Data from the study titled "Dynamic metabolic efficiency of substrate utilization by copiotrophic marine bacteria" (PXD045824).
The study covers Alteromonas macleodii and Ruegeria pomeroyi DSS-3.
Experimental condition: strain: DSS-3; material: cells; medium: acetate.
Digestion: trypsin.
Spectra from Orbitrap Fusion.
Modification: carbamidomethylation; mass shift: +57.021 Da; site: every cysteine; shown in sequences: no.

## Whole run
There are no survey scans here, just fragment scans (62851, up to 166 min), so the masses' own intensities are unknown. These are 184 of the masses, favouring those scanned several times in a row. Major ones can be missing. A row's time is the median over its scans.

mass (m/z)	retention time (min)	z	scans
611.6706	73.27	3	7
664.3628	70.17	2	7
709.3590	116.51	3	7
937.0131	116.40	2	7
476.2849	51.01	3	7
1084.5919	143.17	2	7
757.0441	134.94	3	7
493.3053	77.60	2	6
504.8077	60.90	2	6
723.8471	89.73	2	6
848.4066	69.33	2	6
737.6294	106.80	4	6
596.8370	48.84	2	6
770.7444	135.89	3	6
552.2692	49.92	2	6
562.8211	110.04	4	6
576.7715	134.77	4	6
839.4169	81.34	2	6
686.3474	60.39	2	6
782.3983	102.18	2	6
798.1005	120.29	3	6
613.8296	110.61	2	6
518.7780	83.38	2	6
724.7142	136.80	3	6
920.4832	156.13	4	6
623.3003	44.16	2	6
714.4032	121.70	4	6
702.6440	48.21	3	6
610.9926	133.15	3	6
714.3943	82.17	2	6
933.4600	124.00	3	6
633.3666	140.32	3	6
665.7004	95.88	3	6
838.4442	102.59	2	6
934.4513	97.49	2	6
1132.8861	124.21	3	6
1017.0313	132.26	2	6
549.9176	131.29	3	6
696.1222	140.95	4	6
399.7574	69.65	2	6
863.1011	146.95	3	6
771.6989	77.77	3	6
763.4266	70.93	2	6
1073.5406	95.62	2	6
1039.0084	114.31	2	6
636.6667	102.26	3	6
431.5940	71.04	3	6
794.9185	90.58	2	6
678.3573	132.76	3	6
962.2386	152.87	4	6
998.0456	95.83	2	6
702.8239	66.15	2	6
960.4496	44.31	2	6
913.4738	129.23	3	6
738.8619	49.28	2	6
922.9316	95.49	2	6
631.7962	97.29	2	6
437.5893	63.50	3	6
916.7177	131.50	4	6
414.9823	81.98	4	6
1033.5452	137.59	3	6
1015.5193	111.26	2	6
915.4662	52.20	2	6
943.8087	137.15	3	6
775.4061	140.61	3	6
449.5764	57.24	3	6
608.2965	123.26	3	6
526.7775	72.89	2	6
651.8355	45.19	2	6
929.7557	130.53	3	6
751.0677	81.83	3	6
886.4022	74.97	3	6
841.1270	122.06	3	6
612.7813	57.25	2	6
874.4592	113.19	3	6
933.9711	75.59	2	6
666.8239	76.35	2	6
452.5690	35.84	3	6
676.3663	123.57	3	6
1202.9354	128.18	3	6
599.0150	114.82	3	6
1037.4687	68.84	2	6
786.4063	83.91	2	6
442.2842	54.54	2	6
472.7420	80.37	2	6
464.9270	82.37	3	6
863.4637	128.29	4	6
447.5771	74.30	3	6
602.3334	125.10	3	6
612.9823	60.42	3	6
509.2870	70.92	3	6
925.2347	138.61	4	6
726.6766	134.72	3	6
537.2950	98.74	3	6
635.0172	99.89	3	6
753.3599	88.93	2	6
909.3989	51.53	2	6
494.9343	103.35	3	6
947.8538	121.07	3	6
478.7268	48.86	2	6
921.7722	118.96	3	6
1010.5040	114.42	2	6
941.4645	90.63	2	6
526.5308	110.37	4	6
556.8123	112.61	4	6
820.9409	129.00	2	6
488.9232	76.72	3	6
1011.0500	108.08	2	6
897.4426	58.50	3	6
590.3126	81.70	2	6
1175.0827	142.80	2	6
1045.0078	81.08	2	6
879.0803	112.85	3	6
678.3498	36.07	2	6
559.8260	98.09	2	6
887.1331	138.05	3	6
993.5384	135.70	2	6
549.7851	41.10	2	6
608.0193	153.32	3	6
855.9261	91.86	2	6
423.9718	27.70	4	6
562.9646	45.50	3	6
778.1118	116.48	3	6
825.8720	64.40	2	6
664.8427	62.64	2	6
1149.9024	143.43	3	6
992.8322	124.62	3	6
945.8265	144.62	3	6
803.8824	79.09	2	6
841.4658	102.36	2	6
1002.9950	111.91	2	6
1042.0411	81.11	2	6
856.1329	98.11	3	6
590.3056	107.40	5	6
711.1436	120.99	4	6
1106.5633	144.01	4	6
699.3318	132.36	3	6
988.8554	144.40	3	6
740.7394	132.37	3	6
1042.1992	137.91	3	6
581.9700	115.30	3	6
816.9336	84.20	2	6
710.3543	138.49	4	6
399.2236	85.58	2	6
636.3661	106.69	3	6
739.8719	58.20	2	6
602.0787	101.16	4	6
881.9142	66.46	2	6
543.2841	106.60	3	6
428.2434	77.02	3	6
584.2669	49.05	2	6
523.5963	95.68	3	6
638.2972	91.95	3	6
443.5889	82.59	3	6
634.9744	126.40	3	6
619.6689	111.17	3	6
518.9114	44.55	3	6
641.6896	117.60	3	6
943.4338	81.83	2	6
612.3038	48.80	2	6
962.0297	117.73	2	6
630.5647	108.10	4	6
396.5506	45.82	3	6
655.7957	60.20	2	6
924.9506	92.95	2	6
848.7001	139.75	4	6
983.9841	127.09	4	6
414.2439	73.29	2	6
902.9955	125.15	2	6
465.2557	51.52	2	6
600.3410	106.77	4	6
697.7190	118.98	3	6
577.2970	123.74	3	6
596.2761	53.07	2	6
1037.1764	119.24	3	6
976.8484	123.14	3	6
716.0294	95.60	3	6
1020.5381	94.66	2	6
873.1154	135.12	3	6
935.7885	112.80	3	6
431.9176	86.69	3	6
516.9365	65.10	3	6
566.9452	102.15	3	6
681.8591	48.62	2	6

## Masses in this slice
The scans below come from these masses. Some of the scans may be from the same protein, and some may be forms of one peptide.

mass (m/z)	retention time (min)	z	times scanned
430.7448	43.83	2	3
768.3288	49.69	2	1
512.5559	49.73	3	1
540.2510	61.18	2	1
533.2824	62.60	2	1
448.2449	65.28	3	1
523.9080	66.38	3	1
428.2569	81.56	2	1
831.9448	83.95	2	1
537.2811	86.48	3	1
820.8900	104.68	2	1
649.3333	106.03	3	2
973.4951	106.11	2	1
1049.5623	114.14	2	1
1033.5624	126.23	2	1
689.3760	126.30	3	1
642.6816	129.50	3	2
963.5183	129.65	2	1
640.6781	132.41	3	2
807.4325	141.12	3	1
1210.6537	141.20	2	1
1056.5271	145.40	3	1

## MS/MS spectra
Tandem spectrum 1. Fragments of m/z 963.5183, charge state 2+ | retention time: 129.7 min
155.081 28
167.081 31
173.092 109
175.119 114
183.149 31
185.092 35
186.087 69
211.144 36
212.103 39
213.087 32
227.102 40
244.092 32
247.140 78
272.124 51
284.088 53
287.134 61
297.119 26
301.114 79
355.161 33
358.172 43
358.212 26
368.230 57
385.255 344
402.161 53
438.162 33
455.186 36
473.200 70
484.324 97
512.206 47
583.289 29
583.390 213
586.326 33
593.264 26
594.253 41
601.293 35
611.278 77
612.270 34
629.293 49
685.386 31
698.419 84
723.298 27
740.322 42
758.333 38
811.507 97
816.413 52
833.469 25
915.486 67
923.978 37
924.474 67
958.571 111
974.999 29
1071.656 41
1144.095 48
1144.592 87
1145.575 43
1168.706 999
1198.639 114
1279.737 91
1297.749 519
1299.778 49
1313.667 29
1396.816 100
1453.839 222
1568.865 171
Marked peaks: 175.119 (y1) | 385.255 (y3) | 484.324 (y4) | 583.390 (y5) | 698.419 (y6) | 811.507 (y7) | 958.571 (y8) | 1071.656 (y9) | 1168.706 (y10) | 1297.749 (y11) | 1396.816 (y12) | 1453.839 (y13) | 1568.865 (y14) | 173.092 (b2) | 358.172 (b4) | 473.200 (b5) | 629.293 (b7) | 758.333 (b8) | 368.230 (y3-NH3) | 1279.737 (y11-H2O) | 155.081 (b2-H2O) | 212.103 (b3-H2O) | 455.186 (b5-H2O) | 512.206 (b6-H2O) | 611.278 (b7-H2O) | 740.322 (b8-H2O) | 601.293 (a7) | 183.149 (internal-PL-CO) | 186.087 (internal-GQ) | 211.144 (internal-PL) | 227.102 (internal-EP) | 244.092 (internal-QD) | 272.124 (internal-DGV) | 287.134 (internal-TGQ) | 301.114 (internal-GQD) | 358.212 (internal-PLF) | 402.161 (internal-TGQD) | 586.326 (internal-PLFLD)
Best match: ATGQDGVEPLFLDVVPIR, very high
From: 5-hydroxyisourate hydrolase (SPO0871, Q5LV31)

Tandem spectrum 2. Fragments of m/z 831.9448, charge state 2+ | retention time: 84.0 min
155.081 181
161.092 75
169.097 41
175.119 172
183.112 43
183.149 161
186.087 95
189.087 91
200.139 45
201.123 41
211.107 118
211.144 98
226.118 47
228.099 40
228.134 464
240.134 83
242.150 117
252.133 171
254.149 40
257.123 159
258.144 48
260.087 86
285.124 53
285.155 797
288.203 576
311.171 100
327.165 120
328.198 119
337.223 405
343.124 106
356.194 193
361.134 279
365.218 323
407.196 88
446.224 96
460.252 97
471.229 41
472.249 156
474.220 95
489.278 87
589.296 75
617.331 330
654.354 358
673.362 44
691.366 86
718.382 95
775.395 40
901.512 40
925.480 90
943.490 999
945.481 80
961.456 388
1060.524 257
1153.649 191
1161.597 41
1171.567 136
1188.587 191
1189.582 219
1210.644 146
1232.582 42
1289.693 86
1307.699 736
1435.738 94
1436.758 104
Marked peaks: 407.196 (y3) | 617.331 (y5) | 718.382 (y6) | 943.490 (y9) | 472.249 (y9++) | 1210.644 (y12) | 1307.699 (y13) | 654.354 (y13++) | 228.134 (b2) | 285.155 (b3) | 356.194 (b4) | 258.144 (y2-H2O) | 925.480 (y9-H2O) | 1289.693 (y13-H2O) | 211.107 (b2-NH3) | 200.139 (a2) | 328.198 (a4) | 155.081 (internal-PG) | 169.097 (internal-AP) | 183.149 (internal-PL-CO) | 186.087 (internal-QG) | 211.144 (internal-PL) | 226.118 (internal-GAP) | 252.133 (internal-PGP) | 257.123 (internal-QGA) | 327.165 (internal-PGAT) | 365.218 (internal-PGPL) | 471.229 (internal-PLME)
Best match: VQGAPGPLPGATPLMEK, very high
From: Cytochrome b562 (SPO2989, Q5LP61)
Likely interfering peptide: TSGDIQVEGSVEGDIR [z=2] - 175.119 (y1) | 189.087 (b2) | 288.203 (y2) | 361.134 (b4) | 460.252 (y4) | 474.220 (b5) | 589.296 (y5) | 775.395 (y7) | 961.456 (y9) | 1060.524 (y10) | 1188.587 (y11)

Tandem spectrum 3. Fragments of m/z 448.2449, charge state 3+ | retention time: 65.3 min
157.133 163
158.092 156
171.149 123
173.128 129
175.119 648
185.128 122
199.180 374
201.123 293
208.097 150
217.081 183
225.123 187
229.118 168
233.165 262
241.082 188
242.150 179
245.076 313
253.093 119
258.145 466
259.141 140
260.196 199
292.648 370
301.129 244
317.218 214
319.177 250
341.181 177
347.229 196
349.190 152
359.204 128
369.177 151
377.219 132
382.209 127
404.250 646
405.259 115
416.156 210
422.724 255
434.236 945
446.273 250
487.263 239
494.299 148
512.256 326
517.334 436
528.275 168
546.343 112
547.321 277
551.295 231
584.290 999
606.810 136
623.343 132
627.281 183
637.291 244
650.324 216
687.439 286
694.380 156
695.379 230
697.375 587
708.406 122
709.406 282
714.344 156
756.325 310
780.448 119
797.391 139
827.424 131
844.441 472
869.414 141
Marked peaks: 175.119 (y1) | 319.177 (y3) | 584.290 (y5) | 292.648 (y5++) | 697.375 (y6) | 349.190 (y6++) | 844.441 (y7) | 422.724 (y7++) | 551.295 (y10++) | 242.150 (b2) | 158.092 (y1-NH3) | 827.424 (y7-NH3) | 606.810 (y11-NH3++) | 225.123 (b2-NH3) | 369.177 (b4-NH3) | 258.145 (internal-SGL)
Best match: LQSGLFLHQGSR, very high
From: Methyltransferase small domain-containing protein (SPO0321, Q5LXB3)
Likely interfering peptide: LLDEIEDHAER [z=3] - 512.256 (y4) | 627.281 (y5) | 756.325 (y6) | 869.414 (y7)

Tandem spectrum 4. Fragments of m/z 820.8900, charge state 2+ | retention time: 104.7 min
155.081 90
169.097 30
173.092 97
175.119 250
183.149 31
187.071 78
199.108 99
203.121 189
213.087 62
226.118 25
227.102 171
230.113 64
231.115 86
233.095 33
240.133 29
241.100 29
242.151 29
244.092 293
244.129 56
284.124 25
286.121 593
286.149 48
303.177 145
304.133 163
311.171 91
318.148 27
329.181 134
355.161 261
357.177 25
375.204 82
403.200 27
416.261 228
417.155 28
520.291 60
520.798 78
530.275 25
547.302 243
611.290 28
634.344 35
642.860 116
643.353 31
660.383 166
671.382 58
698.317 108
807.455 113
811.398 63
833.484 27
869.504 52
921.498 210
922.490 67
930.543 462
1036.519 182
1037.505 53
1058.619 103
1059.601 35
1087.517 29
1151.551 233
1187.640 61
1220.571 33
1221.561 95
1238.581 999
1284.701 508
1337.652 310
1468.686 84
Marked peaks: 175.119 (y1) | 303.177 (y2) | 416.261 (y3) | 547.302 (y4) | 660.383 (y5) | 807.455 (y6) | 921.498 (y7) | 1036.519 (y8) | 1151.551 (y9) | 1238.581 (y10) | 1337.652 (y11) | 1468.686 (y12) | 173.092 (b2) | 304.133 (b3) | 403.200 (b4) | 286.149 (y2-NH3) | 530.275 (y4-NH3) | 643.353 (y5-NH3) | 1220.571 (y10-H2O) | 1221.561 (y10-NH3) | 155.081 (b2-H2O) | 286.121 (b3-H2O) | 375.204 (a4) | 203.121 (internal-MV-CO) | 231.115 (internal-MV) | 233.095 (internal-TM) | 242.151 (internal-LQ) | 318.148 (internal-MVS)
Best match: ATMVSDDNFLMLQR, very high
From: Phytase-like domain-containing protein (SPO0125, Q5LWS5)

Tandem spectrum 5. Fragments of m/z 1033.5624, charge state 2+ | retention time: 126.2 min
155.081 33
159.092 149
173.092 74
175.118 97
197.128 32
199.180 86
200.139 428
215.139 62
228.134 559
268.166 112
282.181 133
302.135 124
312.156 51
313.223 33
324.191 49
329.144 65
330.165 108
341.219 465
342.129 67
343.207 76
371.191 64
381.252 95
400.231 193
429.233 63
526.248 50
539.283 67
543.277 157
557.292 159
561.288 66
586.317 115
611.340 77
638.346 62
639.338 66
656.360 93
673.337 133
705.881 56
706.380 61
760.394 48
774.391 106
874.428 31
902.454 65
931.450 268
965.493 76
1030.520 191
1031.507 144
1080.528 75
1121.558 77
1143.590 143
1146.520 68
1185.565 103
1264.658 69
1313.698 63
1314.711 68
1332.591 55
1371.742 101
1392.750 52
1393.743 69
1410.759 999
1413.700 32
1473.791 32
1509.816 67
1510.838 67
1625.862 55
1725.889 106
Marked peaks: 561.288 (y5) | 760.394 (y7) | 874.428 (y8) | 931.450 (y9) | 1030.520 (y10) | 1143.590 (y11) | 1313.698 (y13) | 1410.759 (y14) | 705.881 (y14++) | 1509.816 (y15) | 1725.889 (y17) | 228.134 (b2) | 341.219 (b3) | 557.292 (b5) | 656.360 (b6) | 429.233 (y4-NH3) | 543.277 (y5-H2O) | 1392.750 (y14-H2O) | 1393.743 (y14-NH3) | 324.191 (b3-NH3) | 539.283 (b5-H2O) | 638.346 (b6-H2O) | 639.338 (b6-NH3) | 200.139 (a2) | 313.223 (a3) | 155.081 (internal-PG) | 197.128 (internal-VP) | 215.139 (internal-IT) | 268.166 (internal-PGL) | 312.156 (internal-DVP) | 330.165 (internal-ITD) | 381.252 (internal-PGLL) | 706.380 (y14++ isotope) | 1314.711 (y13 isotope)
Best match: NLITDVPGLLVGNAQDDALK, very high
From: Peptidase, T4 family (SPO0129, Q5LWS1)

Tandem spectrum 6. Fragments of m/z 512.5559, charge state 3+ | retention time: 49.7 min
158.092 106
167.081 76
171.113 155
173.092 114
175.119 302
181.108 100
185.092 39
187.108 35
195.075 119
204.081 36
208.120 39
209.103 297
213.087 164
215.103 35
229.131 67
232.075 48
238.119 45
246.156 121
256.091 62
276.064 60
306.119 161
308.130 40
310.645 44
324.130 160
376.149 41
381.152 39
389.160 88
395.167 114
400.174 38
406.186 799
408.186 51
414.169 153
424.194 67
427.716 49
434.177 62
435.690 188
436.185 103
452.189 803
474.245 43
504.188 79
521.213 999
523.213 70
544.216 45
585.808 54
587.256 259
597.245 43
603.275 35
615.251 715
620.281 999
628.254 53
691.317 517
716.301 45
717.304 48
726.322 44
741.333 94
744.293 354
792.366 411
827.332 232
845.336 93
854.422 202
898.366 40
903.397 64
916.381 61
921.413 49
Marked peaks: 175.119 (y1) | 246.156 (y2) | 406.186 (y3) | 521.213 (y4) | 620.281 (y5) | 310.645 (y5++) | 691.317 (y6) | 792.366 (y7) | 921.413 (y8) | 209.103 (b2) | 324.130 (b3) | 395.167 (b4) | 452.189 (b5) | 615.251 (b6) | 308.130 (b6++) | 744.293 (b7) | 845.336 (b8) | 916.381 (b9) | 158.092 (y1-NH3) | 229.131 (y2-NH3) | 389.160 (y3-NH3) | 504.188 (y4-NH3) | 903.397 (y8-H2O) | 306.119 (b3-H2O) | 434.177 (b5-H2O) | 597.245 (b6-H2O) | 827.332 (b8-H2O) | 414.169 (b8-H2O++) | 898.366 (b9-H2O) | 181.108 (a2) | 424.194 (a5) | 587.256 (a6) | 716.301 (a7) | 171.113 (internal-AV) | 173.092 (internal-TA) | 187.108 (internal-VD-CO) | 204.081 (internal-CA-CO) | 215.103 (internal-VD) | 232.075 (internal-CA) | 276.064 (internal-DC)
Best match: HADAGYETAVDCAR, very high
From: Urocanate hydratase (hutU, Q5LRD6)

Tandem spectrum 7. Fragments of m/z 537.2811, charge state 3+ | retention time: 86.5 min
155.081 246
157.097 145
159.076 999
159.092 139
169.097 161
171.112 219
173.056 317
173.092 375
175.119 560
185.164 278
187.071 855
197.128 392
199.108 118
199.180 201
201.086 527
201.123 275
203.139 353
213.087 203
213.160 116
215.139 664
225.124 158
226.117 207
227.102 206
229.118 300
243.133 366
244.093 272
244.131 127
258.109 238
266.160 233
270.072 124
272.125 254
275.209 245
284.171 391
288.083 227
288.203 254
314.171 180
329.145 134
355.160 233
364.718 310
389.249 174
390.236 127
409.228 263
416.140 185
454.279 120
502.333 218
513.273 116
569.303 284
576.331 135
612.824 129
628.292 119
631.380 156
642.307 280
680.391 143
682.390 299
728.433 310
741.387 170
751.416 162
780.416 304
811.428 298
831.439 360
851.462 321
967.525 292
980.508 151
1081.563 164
Marked peaks: 284.171 (y2) | 454.279 (y4) | 569.303 (y5) | 682.390 (y6) | 811.428 (y7) | 967.525 (y9) | 173.056 (b2) | 288.083 (b3) | 416.140 (b4) | 642.307 (b6) | 266.160 (y2-H2O) | 270.072 (b3-H2O)
Best match: DGDQIIGVEIDAVHK selected as M+1, very high
From: Phytase-like domain-containing protein (SPO0125, Q5LWS5)

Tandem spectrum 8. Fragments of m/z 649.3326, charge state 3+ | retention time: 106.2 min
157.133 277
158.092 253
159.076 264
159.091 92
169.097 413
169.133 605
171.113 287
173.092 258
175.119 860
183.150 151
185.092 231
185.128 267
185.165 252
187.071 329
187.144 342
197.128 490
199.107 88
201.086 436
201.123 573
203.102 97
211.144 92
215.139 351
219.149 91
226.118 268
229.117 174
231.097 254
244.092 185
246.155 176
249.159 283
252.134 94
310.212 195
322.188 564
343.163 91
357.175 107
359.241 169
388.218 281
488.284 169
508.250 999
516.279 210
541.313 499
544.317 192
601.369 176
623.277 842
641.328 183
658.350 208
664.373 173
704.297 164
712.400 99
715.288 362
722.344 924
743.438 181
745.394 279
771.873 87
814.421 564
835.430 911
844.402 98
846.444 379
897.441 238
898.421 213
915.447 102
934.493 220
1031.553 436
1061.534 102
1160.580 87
Marked peaks: 175.119 (y1) | 322.188 (y2) | 226.118 (y3++) | 508.250 (y4) | 623.277 (y5) | 722.344 (y6) | 835.430 (y7) | 934.493 (y8) | 1031.553 (y9) | 516.279 (y9++) | 203.102 (b2) | 844.402 (b8) | 915.447 (b9) | 158.092 (y1-NH3) | 185.092 (b2-H2O) | 898.421 (b9-NH3) | 159.076 (internal-GE-CO) | 169.097 (internal-AP) | 169.133 (internal-PV-CO) | 171.113 (internal-LG) | 173.092 (internal-EA-CO) | 187.071 (internal-GE) | 197.128 (internal-PV) | 201.086 (internal-EA) | 201.123 (internal-TV) | 244.092 (internal-NE) | 310.212 (internal-PVL) | 343.163 (internal-VNE) | 357.175 (internal-NEL)
Best match: TTVNELGEAPVLVDGEFR, very high
From: Glutathione S-transferase family protein (SPO2917, Q5LPD1)

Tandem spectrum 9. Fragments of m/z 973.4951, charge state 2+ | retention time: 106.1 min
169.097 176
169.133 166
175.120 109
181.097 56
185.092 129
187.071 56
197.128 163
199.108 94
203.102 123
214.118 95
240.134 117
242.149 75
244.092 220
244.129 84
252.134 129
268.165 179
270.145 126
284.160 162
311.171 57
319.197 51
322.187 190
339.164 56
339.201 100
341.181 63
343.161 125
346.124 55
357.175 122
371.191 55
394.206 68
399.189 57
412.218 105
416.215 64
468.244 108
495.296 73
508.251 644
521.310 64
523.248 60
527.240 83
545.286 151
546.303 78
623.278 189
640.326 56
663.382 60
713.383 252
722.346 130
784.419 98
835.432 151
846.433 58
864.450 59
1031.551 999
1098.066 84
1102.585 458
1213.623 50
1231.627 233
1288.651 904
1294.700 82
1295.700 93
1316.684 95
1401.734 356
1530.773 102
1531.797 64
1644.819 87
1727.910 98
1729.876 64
The same neutral mass as scan 8, in a different charge state and at about the same time. The peaks in common include that scan's b2, y1, y2, y4, y5, y6, y7 and y9.
Marked peaks: 175.120 (y1) | 322.187 (y2) | 508.251 (y4) | 623.278 (y5) | 722.346 (y6) | 835.432 (y7) | 1031.551 (y9) | 1102.585 (y10) | 1231.627 (y11) | 1288.651 (y12) | 1401.734 (y13) | 1530.773 (y14) | 1644.819 (y15) | 203.102 (b2) | 416.215 (b4) | 1213.623 (y11-H2O) | 185.092 (b2-H2O) | 284.160 (b3-H2O) | 399.189 (b4-NH3) | 527.240 (b5-H2O) | 640.326 (b6-H2O) | 169.097 (internal-AP) | 169.133 (internal-PV-CO) | 187.071 (internal-GE) | 197.128 (internal-PV) | 214.118 (internal-VN) | 244.092 (internal-NE) | 268.165 (internal-APV) | 339.164 (internal-NEL-H2O) | 343.161 (internal-VNE) | 357.175 (internal-NEL) | 371.191 (internal-LGEA)
Best match: TTVNELGEAPVLVDGEFR, very high
From: Glutathione S-transferase family protein (SPO2917, Q5LPD1)

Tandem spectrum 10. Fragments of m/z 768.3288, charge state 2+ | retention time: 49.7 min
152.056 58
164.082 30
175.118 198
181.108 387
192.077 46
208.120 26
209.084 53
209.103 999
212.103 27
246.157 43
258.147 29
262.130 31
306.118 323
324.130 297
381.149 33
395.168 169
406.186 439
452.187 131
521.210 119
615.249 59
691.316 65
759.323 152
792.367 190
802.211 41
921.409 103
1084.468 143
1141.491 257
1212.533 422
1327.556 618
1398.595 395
Same neutral mass as scan 6, in a different charge state and at about the same time. Shared peaks include scan 6's b6, y1, y2, y3, y4, y6, y7 and y8.
Marked peaks: 175.118 (y1) | 246.157 (y2) | 406.186 (y3) | 521.210 (y4) | 691.316 (y6) | 792.367 (y7) | 921.409 (y8) | 1084.468 (y9) | 1141.491 (y10) | 1212.533 (y11) | 1327.556 (y12) | 1398.595 (y13) | 209.103 (b2) | 324.130 (b3) | 395.168 (b4) | 452.187 (b5) | 615.249 (b6) | 306.118 (b3-H2O) | 181.108 (a2) | 759.323 (parent-H2O++)
Best match: HADAGYETAVDCAR, very high
From: Urocanate hydratase (hutU, Q5LRD6)

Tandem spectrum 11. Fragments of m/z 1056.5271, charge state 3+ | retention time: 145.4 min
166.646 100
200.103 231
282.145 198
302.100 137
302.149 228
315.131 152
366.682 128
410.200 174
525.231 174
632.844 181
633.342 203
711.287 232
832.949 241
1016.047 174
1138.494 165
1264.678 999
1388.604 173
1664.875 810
Marked peaks: 1264.678 (y10) | 632.844 (y10++) | 1664.875 (y14) | 832.949 (y14++) | 282.145 (b3) | 410.200 (b4) | 525.231 (b5) | 711.287 (b7) | 1138.494 (b11) | 200.103 (internal-AQ) | 302.149 (internal-FPG) | 633.342 (y10++ isotope)
Best match: [-17.0265]-QVAQDEGLENAFAFPGFVPAYIRPLFCK, high
From: Urocanate hydratase (hutU, Q5LRD6)

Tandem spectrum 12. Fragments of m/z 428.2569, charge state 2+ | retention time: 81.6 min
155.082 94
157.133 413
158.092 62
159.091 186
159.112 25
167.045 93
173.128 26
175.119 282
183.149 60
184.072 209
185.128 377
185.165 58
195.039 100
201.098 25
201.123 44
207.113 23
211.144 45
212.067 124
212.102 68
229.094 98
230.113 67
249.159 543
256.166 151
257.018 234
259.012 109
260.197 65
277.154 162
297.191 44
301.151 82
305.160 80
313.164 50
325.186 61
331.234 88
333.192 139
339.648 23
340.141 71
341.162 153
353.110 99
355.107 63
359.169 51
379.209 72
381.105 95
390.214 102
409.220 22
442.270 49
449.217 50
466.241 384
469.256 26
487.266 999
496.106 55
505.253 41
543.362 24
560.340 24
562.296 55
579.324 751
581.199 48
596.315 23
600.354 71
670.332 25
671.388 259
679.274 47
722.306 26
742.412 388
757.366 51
Marked peaks: 333.192 (y2) | 390.214 (y3) | 487.266 (y4) | 600.354 (y5) | 671.388 (y6) | 185.128 (b2) | 256.166 (b3) | 469.256 (y4-H2O) | 157.133 (a2) | 341.162 (internal-PGW) | 159.091 (imm W)
Best match: IAALPGWK, very high
From: Glutathione S-transferase family protein (SPO2917, Q5LPD1)

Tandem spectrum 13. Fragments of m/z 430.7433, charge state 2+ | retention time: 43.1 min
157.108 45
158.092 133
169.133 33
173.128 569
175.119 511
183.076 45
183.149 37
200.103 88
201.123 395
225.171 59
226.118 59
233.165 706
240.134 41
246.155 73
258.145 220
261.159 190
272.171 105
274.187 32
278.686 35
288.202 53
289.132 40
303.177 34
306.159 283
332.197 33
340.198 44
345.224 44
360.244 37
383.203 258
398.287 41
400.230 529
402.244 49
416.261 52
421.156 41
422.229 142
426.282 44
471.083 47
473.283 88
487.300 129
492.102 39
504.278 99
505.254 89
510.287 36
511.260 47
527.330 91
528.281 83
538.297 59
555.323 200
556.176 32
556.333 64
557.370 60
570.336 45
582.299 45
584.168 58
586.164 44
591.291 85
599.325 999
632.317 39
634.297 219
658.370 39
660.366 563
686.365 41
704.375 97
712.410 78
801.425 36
Marked peaks: 175.119 (y1) | 246.155 (y2) | 303.177 (y3) | 400.230 (y4) | 599.325 (y6) | 712.410 (y7) | 261.159 (b2) | 332.197 (b3) | 157.108 (y1-H2O) | 158.092 (y1-NH3) | 383.203 (y4-NH3) | 511.260 (y5-NH3) | 582.299 (y6-NH3) | 233.165 (a2) | 200.103 (internal-AQ) | 226.118 (internal-QP)
Best match: FIAQPGAR selected as M+1, high / TVGVTVER, very low
From: UDP-3-O-acylglucosamine N-acyltransferase (lpxD, Q5LS40)

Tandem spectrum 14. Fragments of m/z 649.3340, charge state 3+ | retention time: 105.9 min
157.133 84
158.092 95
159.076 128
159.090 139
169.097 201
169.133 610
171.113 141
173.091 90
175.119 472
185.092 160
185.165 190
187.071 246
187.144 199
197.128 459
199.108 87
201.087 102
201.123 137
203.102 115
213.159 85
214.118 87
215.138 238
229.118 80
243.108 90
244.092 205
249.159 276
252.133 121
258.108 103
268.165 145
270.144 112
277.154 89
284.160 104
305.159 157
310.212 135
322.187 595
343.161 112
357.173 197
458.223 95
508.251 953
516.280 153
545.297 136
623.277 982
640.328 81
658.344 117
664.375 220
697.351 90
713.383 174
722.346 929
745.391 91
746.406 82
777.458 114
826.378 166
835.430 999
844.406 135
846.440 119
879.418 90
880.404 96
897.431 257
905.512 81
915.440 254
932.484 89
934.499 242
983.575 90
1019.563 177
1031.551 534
The same precursor as scan 8 and at about the same time. The peaks in common include that scan's y2, y4, y5, y6, y7, y8, y9 and y9++.
Marked peaks: 175.119 (y1) | 322.187 (y2) | 508.251 (y4) | 623.277 (y5) | 722.346 (y6) | 835.430 (y7) | 934.499 (y8) | 1031.551 (y9) | 516.280 (y9++) | 203.102 (b2) | 658.344 (b6) | 844.406 (b8) | 915.440 (b9) | 158.092 (y1-NH3) | 305.159 (y2-NH3) | 185.092 (b2-H2O) | 284.160 (b3-H2O) | 640.328 (b6-H2O) | 697.351 (b7-H2O) | 897.431 (b9-H2O) | 159.076 (internal-GE-CO) | 169.097 (internal-AP) | 169.133 (internal-PV-CO) | 171.113 (internal-LG) | 173.091 (internal-EA-CO) | 185.165 (internal-VL-CO) | 187.071 (internal-GE) | 197.128 (internal-PV) | 201.087 (internal-EA) | 201.123 (internal-TV) | 213.159 (internal-VL) | 214.118 (internal-VN) | 244.092 (internal-NE) | 258.108 (internal-GEA) | 268.165 (internal-APV) | 310.212 (internal-PVL) | 343.161 (internal-VNE) | 357.173 (internal-NEL)
Best match: TTVNELGEAPVLVDGEFR, very high
From: Glutathione S-transferase family protein (SPO2917, Q5LPD1)

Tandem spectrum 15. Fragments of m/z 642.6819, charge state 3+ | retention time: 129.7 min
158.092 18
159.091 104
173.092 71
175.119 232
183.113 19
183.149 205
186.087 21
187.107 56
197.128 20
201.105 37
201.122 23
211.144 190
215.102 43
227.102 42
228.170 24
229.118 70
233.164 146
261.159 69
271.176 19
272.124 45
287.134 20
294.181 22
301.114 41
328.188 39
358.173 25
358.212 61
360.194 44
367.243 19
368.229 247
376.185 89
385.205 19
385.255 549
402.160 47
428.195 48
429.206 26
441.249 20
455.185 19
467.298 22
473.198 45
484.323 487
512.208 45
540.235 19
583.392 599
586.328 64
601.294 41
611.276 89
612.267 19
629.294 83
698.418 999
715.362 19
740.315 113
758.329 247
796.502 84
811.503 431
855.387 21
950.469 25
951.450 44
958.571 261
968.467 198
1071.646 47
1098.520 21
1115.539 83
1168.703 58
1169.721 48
Same neutral mass as scan 1, at another charge and at about the same time. Recurring here: that scan's y3, y4, y5, y6, y7, y8, y9 and y10.
Marked peaks: 175.119 (y1) | 385.255 (y3) | 484.323 (y4) | 583.392 (y5) | 698.418 (y6) | 811.503 (y7) | 958.571 (y8) | 1071.646 (y9) | 1168.703 (y10) | 173.092 (b2) | 358.173 (b4) | 473.198 (b5) | 629.294 (b7) | 758.329 (b8) | 855.387 (b9) | 968.467 (b10) | 1115.539 (b11) | 158.092 (y1-NH3) | 271.176 (y2-NH3) | 367.243 (y3-H2O) | 368.229 (y3-NH3) | 467.298 (y4-NH3) | 455.185 (b5-H2O) | 512.208 (b6-H2O) | 611.276 (b7-H2O) | 612.267 (b7-NH3) | 740.315 (b8-H2O) | 601.294 (a7) | 183.149 (internal-PL-CO) | 186.087 (internal-GQ) | 187.107 (internal-DV-CO) | 197.128 (internal-VP) | 201.122 (internal-VE-CO) | 211.144 (internal-PL) | 215.102 (internal-DV) | 227.102 (internal-EP) | 229.118 (internal-VE) | 233.164 (internal-LF-CO) | 261.159 (internal-LF) | 272.124 (internal-DGV) | 287.134 (internal-TGQ) | 301.114 (internal-GQD) | 328.188 (internal-LDV) | 358.212 (internal-PLF) | 376.185 (internal-FLD) | 402.160 (internal-TGQD)
Best match: ATGQDGVEPLFLDVVPIR, very high
From: 5-hydroxyisourate hydrolase (SPO0871, Q5LV31)

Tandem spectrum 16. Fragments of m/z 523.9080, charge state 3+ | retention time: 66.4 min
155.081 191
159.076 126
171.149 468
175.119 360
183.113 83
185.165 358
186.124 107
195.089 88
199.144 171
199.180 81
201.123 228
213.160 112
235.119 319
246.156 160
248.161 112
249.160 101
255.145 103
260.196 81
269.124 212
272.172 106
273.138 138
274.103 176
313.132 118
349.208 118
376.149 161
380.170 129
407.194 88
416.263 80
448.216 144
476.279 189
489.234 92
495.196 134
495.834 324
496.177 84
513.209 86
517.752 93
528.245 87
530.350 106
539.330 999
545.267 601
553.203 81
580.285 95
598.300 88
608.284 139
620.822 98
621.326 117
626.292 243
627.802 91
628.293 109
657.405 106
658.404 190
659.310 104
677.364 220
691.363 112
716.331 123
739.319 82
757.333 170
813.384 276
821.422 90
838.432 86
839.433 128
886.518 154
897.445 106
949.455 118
Marked peaks: 246.156 (y2) | 448.216 (y4) | 545.267 (y5) | 273.138 (y5++) | 659.310 (y6) | 716.331 (y7) | 813.384 (y8) | 407.194 (y8++) | 235.119 (b2) | 513.209 (b4) | 626.292 (b5) | 757.333 (b6) | 528.245 (y5-NH3) | 380.170 (b3-H2O) | 495.196 (b4-H2O) | 608.284 (b5-H2O) | 739.319 (b6-H2O) | 598.300 (a5) | 269.124 (internal-PGN) | 376.149 (internal-PYD) | 489.234 (internal-PYDL)
Best match: HPYDLMPGNPSDRA, very high
From: Glutathione S-transferase family protein (SPO2917, Q5LPD1)

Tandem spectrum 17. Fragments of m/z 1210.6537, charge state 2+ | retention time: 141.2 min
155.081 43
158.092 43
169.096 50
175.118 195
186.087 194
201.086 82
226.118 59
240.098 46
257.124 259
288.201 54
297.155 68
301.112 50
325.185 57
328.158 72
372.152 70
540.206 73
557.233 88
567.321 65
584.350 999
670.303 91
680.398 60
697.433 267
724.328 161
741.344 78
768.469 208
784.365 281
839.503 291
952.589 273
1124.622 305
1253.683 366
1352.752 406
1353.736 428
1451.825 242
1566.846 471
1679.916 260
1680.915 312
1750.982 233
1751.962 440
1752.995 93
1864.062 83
Marked peaks: 175.118 (y1) | 288.201 (y2) | 584.350 (y5) | 697.433 (y6) | 768.469 (y7) | 839.503 (y8) | 952.589 (y9) | 1124.622 (y11) | 1253.683 (y12) | 1352.752 (y13) | 1451.825 (y14) | 1566.846 (y15) | 1679.916 (y16) | 1750.982 (y17) | 1864.062 (y18) | 186.087 (b2) | 257.124 (b3) | 328.158 (b4) | 557.233 (b6) | 670.303 (b7) | 741.344 (b8) | 567.321 (y5-NH3) | 680.398 (y6-NH3) | 240.098 (b3-NH3) | 540.206 (b6-NH3) | 724.328 (b8-NH3) | 158.092 (a2) | 226.118 (internal-PQ) | 297.155 (internal-PQA) | 301.112 (internal-AND) | 372.152 (internal-AAND) | 1680.915 (y16 isotope)
Best match: NAAANDIALDVVEGDIAALPQALR, high
From: Methyltransferase small domain-containing protein (SPO0321, Q5LXB3)

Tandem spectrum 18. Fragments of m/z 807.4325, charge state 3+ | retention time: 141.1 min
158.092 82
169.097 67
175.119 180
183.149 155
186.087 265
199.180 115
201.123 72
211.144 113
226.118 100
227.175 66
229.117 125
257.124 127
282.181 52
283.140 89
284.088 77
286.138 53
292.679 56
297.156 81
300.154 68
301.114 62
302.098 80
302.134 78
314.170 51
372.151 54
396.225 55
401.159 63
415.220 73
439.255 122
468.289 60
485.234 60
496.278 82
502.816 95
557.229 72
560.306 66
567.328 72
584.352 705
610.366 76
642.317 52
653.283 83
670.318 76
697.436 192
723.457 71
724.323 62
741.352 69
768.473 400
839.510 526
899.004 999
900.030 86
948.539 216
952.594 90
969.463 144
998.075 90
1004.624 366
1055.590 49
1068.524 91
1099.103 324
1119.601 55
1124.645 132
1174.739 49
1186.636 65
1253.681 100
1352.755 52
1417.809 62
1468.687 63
Same neutral mass as scan 17, in a different charge state and at about the same time. Recurring here: scan 17's y5, y6, y7, y8, y9, y11, y12 and y13.
Marked peaks: 175.119 (y1) | 584.352 (y5) | 292.679 (y5++) | 697.436 (y6) | 768.473 (y7) | 839.510 (y8) | 952.594 (y9) | 1124.645 (y11) | 1253.681 (y12) | 1352.755 (y13) | 186.087 (b2) | 257.124 (b3) | 557.229 (b6) | 670.318 (b7) | 741.352 (b8) | 969.463 (b10) | 1068.524 (b11) | 1468.687 (b15) | 567.328 (y5-NH3) | 468.289 (y9-NH3++) | 653.283 (b7-NH3) | 724.323 (b8-NH3) | 158.092 (a2) | 642.317 (a7) | 183.149 (internal-LP-CO) | 201.123 (internal-DI-CO) | 211.144 (internal-LP) | 226.118 (internal-PQ) | 229.117 (internal-DI) | 282.181 (internal-ALP) | 284.088 (internal-EGD-H2O) | 286.138 (internal-VEG) | 297.156 (internal-PQA) | 300.154 (internal-DIA) | 301.114 (internal-AND) | 302.098 (internal-EGD) | 314.170 (internal-DVV) | 372.151 (internal-AAND)
Best match: NAAANDIALDVVEGDIAALPQALR, very high
From: Methyltransferase small domain-containing protein (SPO0321, Q5LXB3)

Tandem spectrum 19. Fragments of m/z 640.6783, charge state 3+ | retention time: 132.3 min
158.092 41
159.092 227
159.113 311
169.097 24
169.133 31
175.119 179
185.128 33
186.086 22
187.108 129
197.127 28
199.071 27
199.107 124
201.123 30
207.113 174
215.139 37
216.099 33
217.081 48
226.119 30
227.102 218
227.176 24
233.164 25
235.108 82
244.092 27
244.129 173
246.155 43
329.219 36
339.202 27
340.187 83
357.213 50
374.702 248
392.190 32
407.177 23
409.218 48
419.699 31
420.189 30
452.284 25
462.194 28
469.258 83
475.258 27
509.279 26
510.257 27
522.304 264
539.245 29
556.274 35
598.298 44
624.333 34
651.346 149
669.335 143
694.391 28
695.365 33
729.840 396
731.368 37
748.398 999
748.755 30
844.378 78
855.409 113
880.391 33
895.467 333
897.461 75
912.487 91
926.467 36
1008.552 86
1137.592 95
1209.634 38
Marked peaks: 175.119 (y1) | 246.155 (y2) | 409.218 (y3) | 522.304 (y4) | 651.346 (y5) | 748.398 (y6) | 374.702 (y6++) | 895.467 (y7) | 1008.552 (y8) | 1137.592 (y9) | 187.108 (b2) | 244.129 (b3) | 357.213 (b4) | 158.092 (y1-NH3) | 392.190 (y3-NH3) | 731.368 (y6-NH3) | 169.097 (b2-H2O) | 226.119 (b3-H2O) | 339.202 (b4-H2O) | 452.284 (b5-H2O) | 624.333 (b7-NH3) | 694.391 (b8-H2O) | 695.365 (b8-NH3) | 159.113 (a2) | 329.219 (a4) | 186.086 (internal-NA) | 199.107 (internal-PE-CO) | 207.113 (internal-YA-CO) | 227.102 (internal-PE) | 227.176 (internal-LL) | 235.108 (internal-YA) | 340.187 (internal-PEI)
Best match: SVGLLGNAAEIFPEIYAR, very high
From: Urocanate hydratase (hutU, Q5LRD6)

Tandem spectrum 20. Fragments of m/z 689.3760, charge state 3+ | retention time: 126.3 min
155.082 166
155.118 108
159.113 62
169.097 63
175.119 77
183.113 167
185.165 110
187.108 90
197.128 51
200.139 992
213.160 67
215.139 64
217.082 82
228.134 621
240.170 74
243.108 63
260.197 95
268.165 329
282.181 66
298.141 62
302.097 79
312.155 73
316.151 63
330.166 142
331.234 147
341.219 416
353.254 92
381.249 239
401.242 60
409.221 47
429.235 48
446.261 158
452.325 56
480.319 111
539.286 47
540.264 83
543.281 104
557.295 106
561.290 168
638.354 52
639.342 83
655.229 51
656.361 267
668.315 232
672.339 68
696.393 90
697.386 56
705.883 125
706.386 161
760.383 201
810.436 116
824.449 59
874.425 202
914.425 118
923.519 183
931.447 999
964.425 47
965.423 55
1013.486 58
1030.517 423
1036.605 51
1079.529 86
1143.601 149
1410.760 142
Same neutral mass as scan 5, at another charge and at about the same time. Recurring here: scan 5's y5, y7, y8, y9, y10, y11, y14 and y14++.
Marked peaks: 260.197 (y2) | 331.234 (y3) | 446.261 (y4) | 561.290 (y5) | 760.383 (y7) | 874.425 (y8) | 931.447 (y9) | 1030.517 (y10) | 1143.601 (y11) | 1410.760 (y14) | 705.883 (y14++) | 228.134 (b2) | 341.219 (b3) | 557.295 (b5) | 656.361 (b6) | 810.436 (b8) | 923.519 (b9) | 1036.605 (b10) | 429.235 (y4-NH3) | 543.281 (y5-H2O) | 914.425 (y9-NH3) | 1013.486 (y10-NH3) | 539.286 (b5-H2O) | 540.264 (b5-NH3) | 638.354 (b6-H2O) | 200.139 (a2) | 155.082 (internal-PG) | 185.165 (internal-LV-CO) | 197.128 (internal-VP) | 213.160 (internal-LV) | 215.139 (internal-IT) | 217.082 (internal-TD) | 243.108 (internal-GNA) | 268.165 (internal-PGL) | 298.141 (internal-TDV-H2O) | 302.097 (internal-DDA) | 312.155 (internal-DVP) | 316.151 (internal-TDV) | 330.166 (internal-ITD) | 381.249 (internal-PGLL) | 480.319 (internal-PGLLV) | 706.386 (y14++ isotope)
Best match: NLITDVPGLLVGNAQDDALK, very high
From: Peptidase, T4 family (SPO0129, Q5LWS1)

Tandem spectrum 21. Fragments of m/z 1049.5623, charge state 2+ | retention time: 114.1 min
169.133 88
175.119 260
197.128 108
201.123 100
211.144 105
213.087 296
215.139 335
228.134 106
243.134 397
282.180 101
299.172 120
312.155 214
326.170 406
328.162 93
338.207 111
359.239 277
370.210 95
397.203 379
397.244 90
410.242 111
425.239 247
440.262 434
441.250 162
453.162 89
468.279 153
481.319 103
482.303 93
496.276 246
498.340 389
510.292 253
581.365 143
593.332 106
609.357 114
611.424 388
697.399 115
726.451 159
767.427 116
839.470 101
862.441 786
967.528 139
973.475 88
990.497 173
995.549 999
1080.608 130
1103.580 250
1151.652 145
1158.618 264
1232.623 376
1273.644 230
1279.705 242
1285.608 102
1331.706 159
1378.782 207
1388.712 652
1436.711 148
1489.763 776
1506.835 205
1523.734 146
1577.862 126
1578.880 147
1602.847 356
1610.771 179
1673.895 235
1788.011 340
Marked peaks: 175.119 (y1) | 359.239 (y3) | 862.441 (y8) | 990.497 (y9) | 1103.580 (y10) | 1232.623 (y11) | 1388.712 (y13) | 1489.763 (y14) | 1602.847 (y15) | 1673.895 (y16) | 197.128 (b2) | 312.155 (b3) | 425.239 (b4) | 496.276 (b5) | 609.357 (b6) | 767.427 (b8) | 973.475 (y9-NH3) | 169.133 (a2) | 397.244 (a4) | 468.279 (a5) | 581.365 (a6) | 213.087 (internal-PD) | 215.139 (internal-LT) | 243.134 (internal-EL) | 326.170 (internal-PDL) | 510.292 (internal-PDLAL)
Best match: VPDLALTGVELQPGYADLAR, very high
From: Methyltransferase small domain-containing protein (SPO0321, Q5LXB3)

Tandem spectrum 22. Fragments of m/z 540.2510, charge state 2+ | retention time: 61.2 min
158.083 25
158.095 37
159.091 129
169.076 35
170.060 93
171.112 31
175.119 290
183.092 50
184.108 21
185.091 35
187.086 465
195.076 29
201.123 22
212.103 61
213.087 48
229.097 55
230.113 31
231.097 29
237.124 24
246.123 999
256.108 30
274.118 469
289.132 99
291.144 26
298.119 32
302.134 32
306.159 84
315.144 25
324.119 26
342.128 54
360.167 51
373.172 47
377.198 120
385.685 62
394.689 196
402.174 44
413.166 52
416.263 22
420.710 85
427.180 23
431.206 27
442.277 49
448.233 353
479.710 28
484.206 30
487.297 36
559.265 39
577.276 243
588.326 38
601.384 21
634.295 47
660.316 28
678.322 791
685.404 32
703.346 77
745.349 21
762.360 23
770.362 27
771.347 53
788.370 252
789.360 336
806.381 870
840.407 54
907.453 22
Marked peaks: 175.119 (y1) | 306.159 (y2) | 377.198 (y3) | 448.233 (y4) | 577.276 (y5) | 678.322 (y6) | 806.381 (y7) | 274.118 (b2) | 402.174 (b3) | 158.095 (y1-NH3) | 289.132 (y2-NH3) | 360.167 (y3-NH3) | 431.206 (y4-NH3) | 559.265 (y5-H2O) | 660.316 (y6-H2O) | 788.370 (y7-H2O) | 789.360 (y7-NH3) | 394.689 (y7-H2O++) | 256.108 (b2-H2O) | 246.123 (a2) | 212.103 (internal-QT-H2O) | 213.087 (internal-TE-H2O) | 230.113 (internal-QT) | 231.097 (internal-TE) | 302.134 (internal-TEA) | 315.144 (internal-WQ) | 373.172 (internal-TEAA) | 159.091 (imm W)
Best match: SWQTEAAMR, very high
From: Urocanate hydratase (hutU, Q5LRD6)

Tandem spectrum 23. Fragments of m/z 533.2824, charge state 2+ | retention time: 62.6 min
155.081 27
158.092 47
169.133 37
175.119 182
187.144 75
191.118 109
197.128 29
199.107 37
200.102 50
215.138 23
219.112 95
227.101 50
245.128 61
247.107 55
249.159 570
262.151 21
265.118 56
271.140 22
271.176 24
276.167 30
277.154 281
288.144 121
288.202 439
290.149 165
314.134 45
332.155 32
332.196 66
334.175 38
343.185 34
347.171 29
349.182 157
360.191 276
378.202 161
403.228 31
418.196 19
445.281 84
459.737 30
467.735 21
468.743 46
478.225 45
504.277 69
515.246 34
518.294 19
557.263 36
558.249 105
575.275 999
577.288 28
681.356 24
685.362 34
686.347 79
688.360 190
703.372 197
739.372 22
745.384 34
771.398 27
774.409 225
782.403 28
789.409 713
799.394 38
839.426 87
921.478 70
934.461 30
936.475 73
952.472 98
Marked peaks: 175.119 (y1) | 262.151 (y2) | 349.182 (y3) | 478.225 (y4) | 575.275 (y5) | 288.144 (y5++) | 688.360 (y6) | 789.409 (y7) | 952.472 (y8) | 277.154 (b2) | 378.202 (b3) | 158.092 (y1-NH3) | 332.155 (y3-NH3) | 557.263 (y5-H2O) | 558.249 (y5-NH3) | 771.398 (y7-H2O) | 934.461 (y8-H2O) | 467.735 (y8-H2O++) | 360.191 (b3-H2O) | 249.159 (a2) | 187.144 (internal-TL-CO) | 197.128 (internal-TL-H2O) | 199.107 (internal-PE-CO) | 215.138 (internal-TL) | 227.101 (internal-PE) | 247.107 (internal-YT-H2O) | 265.118 (internal-YT) | 314.134 (internal-PES)
Best match: LYTLPESSR, very high
From: Phytase-like domain-containing protein (SPO0125, Q5LWS5)

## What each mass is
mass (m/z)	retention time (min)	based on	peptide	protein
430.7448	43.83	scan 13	FIAQPGAR selected as M+1	lpxD
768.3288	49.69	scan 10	HADAGYETAVDCAR	hutU
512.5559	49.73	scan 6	HADAGYETAVDCAR	hutU
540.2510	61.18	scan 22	SWQTEAAMR	hutU
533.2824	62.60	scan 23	LYTLPESSR	Phytase-like domain-containing protein (Q5LWS5)
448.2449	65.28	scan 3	LQSGLFLHQGSR	Methyltransferase small domain-containing protein (Q5LXB3)
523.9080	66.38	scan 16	HPYDLMPGNPSDRA	Glutathione S-transferase family protein (Q5LPD1)
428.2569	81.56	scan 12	IAALPGWK	Glutathione S-transferase family protein (Q5LPD1)
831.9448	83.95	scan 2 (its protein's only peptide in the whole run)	VQGAPGPLPGATPLMEK	Cytochrome b562 (Q5LP61) (rests on one peptide)
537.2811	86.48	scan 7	DGDQIIGVEIDAVHK selected as M+1	Phytase-like domain-containing protein (Q5LWS5)
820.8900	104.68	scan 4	ATMVSDDNFLMLQR	Phytase-like domain-containing protein (Q5LWS5)
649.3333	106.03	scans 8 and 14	TTVNELGEAPVLVDGEFR	Glutathione S-transferase family protein (Q5LPD1)
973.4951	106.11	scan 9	TTVNELGEAPVLVDGEFR	Glutathione S-transferase family protein (Q5LPD1)
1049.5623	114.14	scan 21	VPDLALTGVELQPGYADLAR	Methyltransferase small domain-containing protein (Q5LXB3)
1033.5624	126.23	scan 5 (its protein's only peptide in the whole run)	NLITDVPGLLVGNAQDDALK	Peptidase, T4 family (Q5LWS1) (rests on one peptide)
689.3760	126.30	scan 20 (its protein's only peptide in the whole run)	NLITDVPGLLVGNAQDDALK	Peptidase, T4 family (Q5LWS1) (rests on one peptide)
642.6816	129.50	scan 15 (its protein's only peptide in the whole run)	ATGQDGVEPLFLDVVPIR	5-hydroxyisourate hydrolase (Q5LV31) (rests on one peptide)
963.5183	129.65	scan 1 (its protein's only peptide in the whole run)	ATGQDGVEPLFLDVVPIR	5-hydroxyisourate hydrolase (Q5LV31) (rests on one peptide)
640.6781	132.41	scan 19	SVGLLGNAAEIFPEIYAR	hutU
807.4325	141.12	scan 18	NAAANDIALDVVEGDIAALPQALR	Methyltransferase small domain-containing protein (Q5LXB3)
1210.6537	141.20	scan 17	NAAANDIALDVVEGDIAALPQALR	Methyltransferase small domain-containing protein (Q5LXB3)
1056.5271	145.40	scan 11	[-17.0265]-QVAQDEGLENAFAFPGFVPAYIRPLFCK	hutU

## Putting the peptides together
- Scans 3, 17, 18 and 21: 3 peptides of Methyltransferase small domain-containing protein (SPO0321, Q5LXB3). These scans cover residues 67-86, 88-111 and 218-229 of its 257 residues.
- Scans 4, 7 and 23: 3 peptides of Phytase-like domain-containing protein (SPO0125, Q5LWS5). These scans cover residues 74-88, 164-172 and 271-284 of its 294 residues.
- Scans 6, 10, 11, 19 and 22: 4 peptides of Urocanate hydratase (hutU, Q5LRD6). These scans cover residues 22-30, 235-252, 331-358 and 535-548 of its 560 residues.
- Scans 8, 9, 12, 14 and 16: 3 peptides of Glutathione S-transferase family protein (SPO2917, Q5LPD1). These scans cover residues 47-64 and 191-212 of its 212 residues.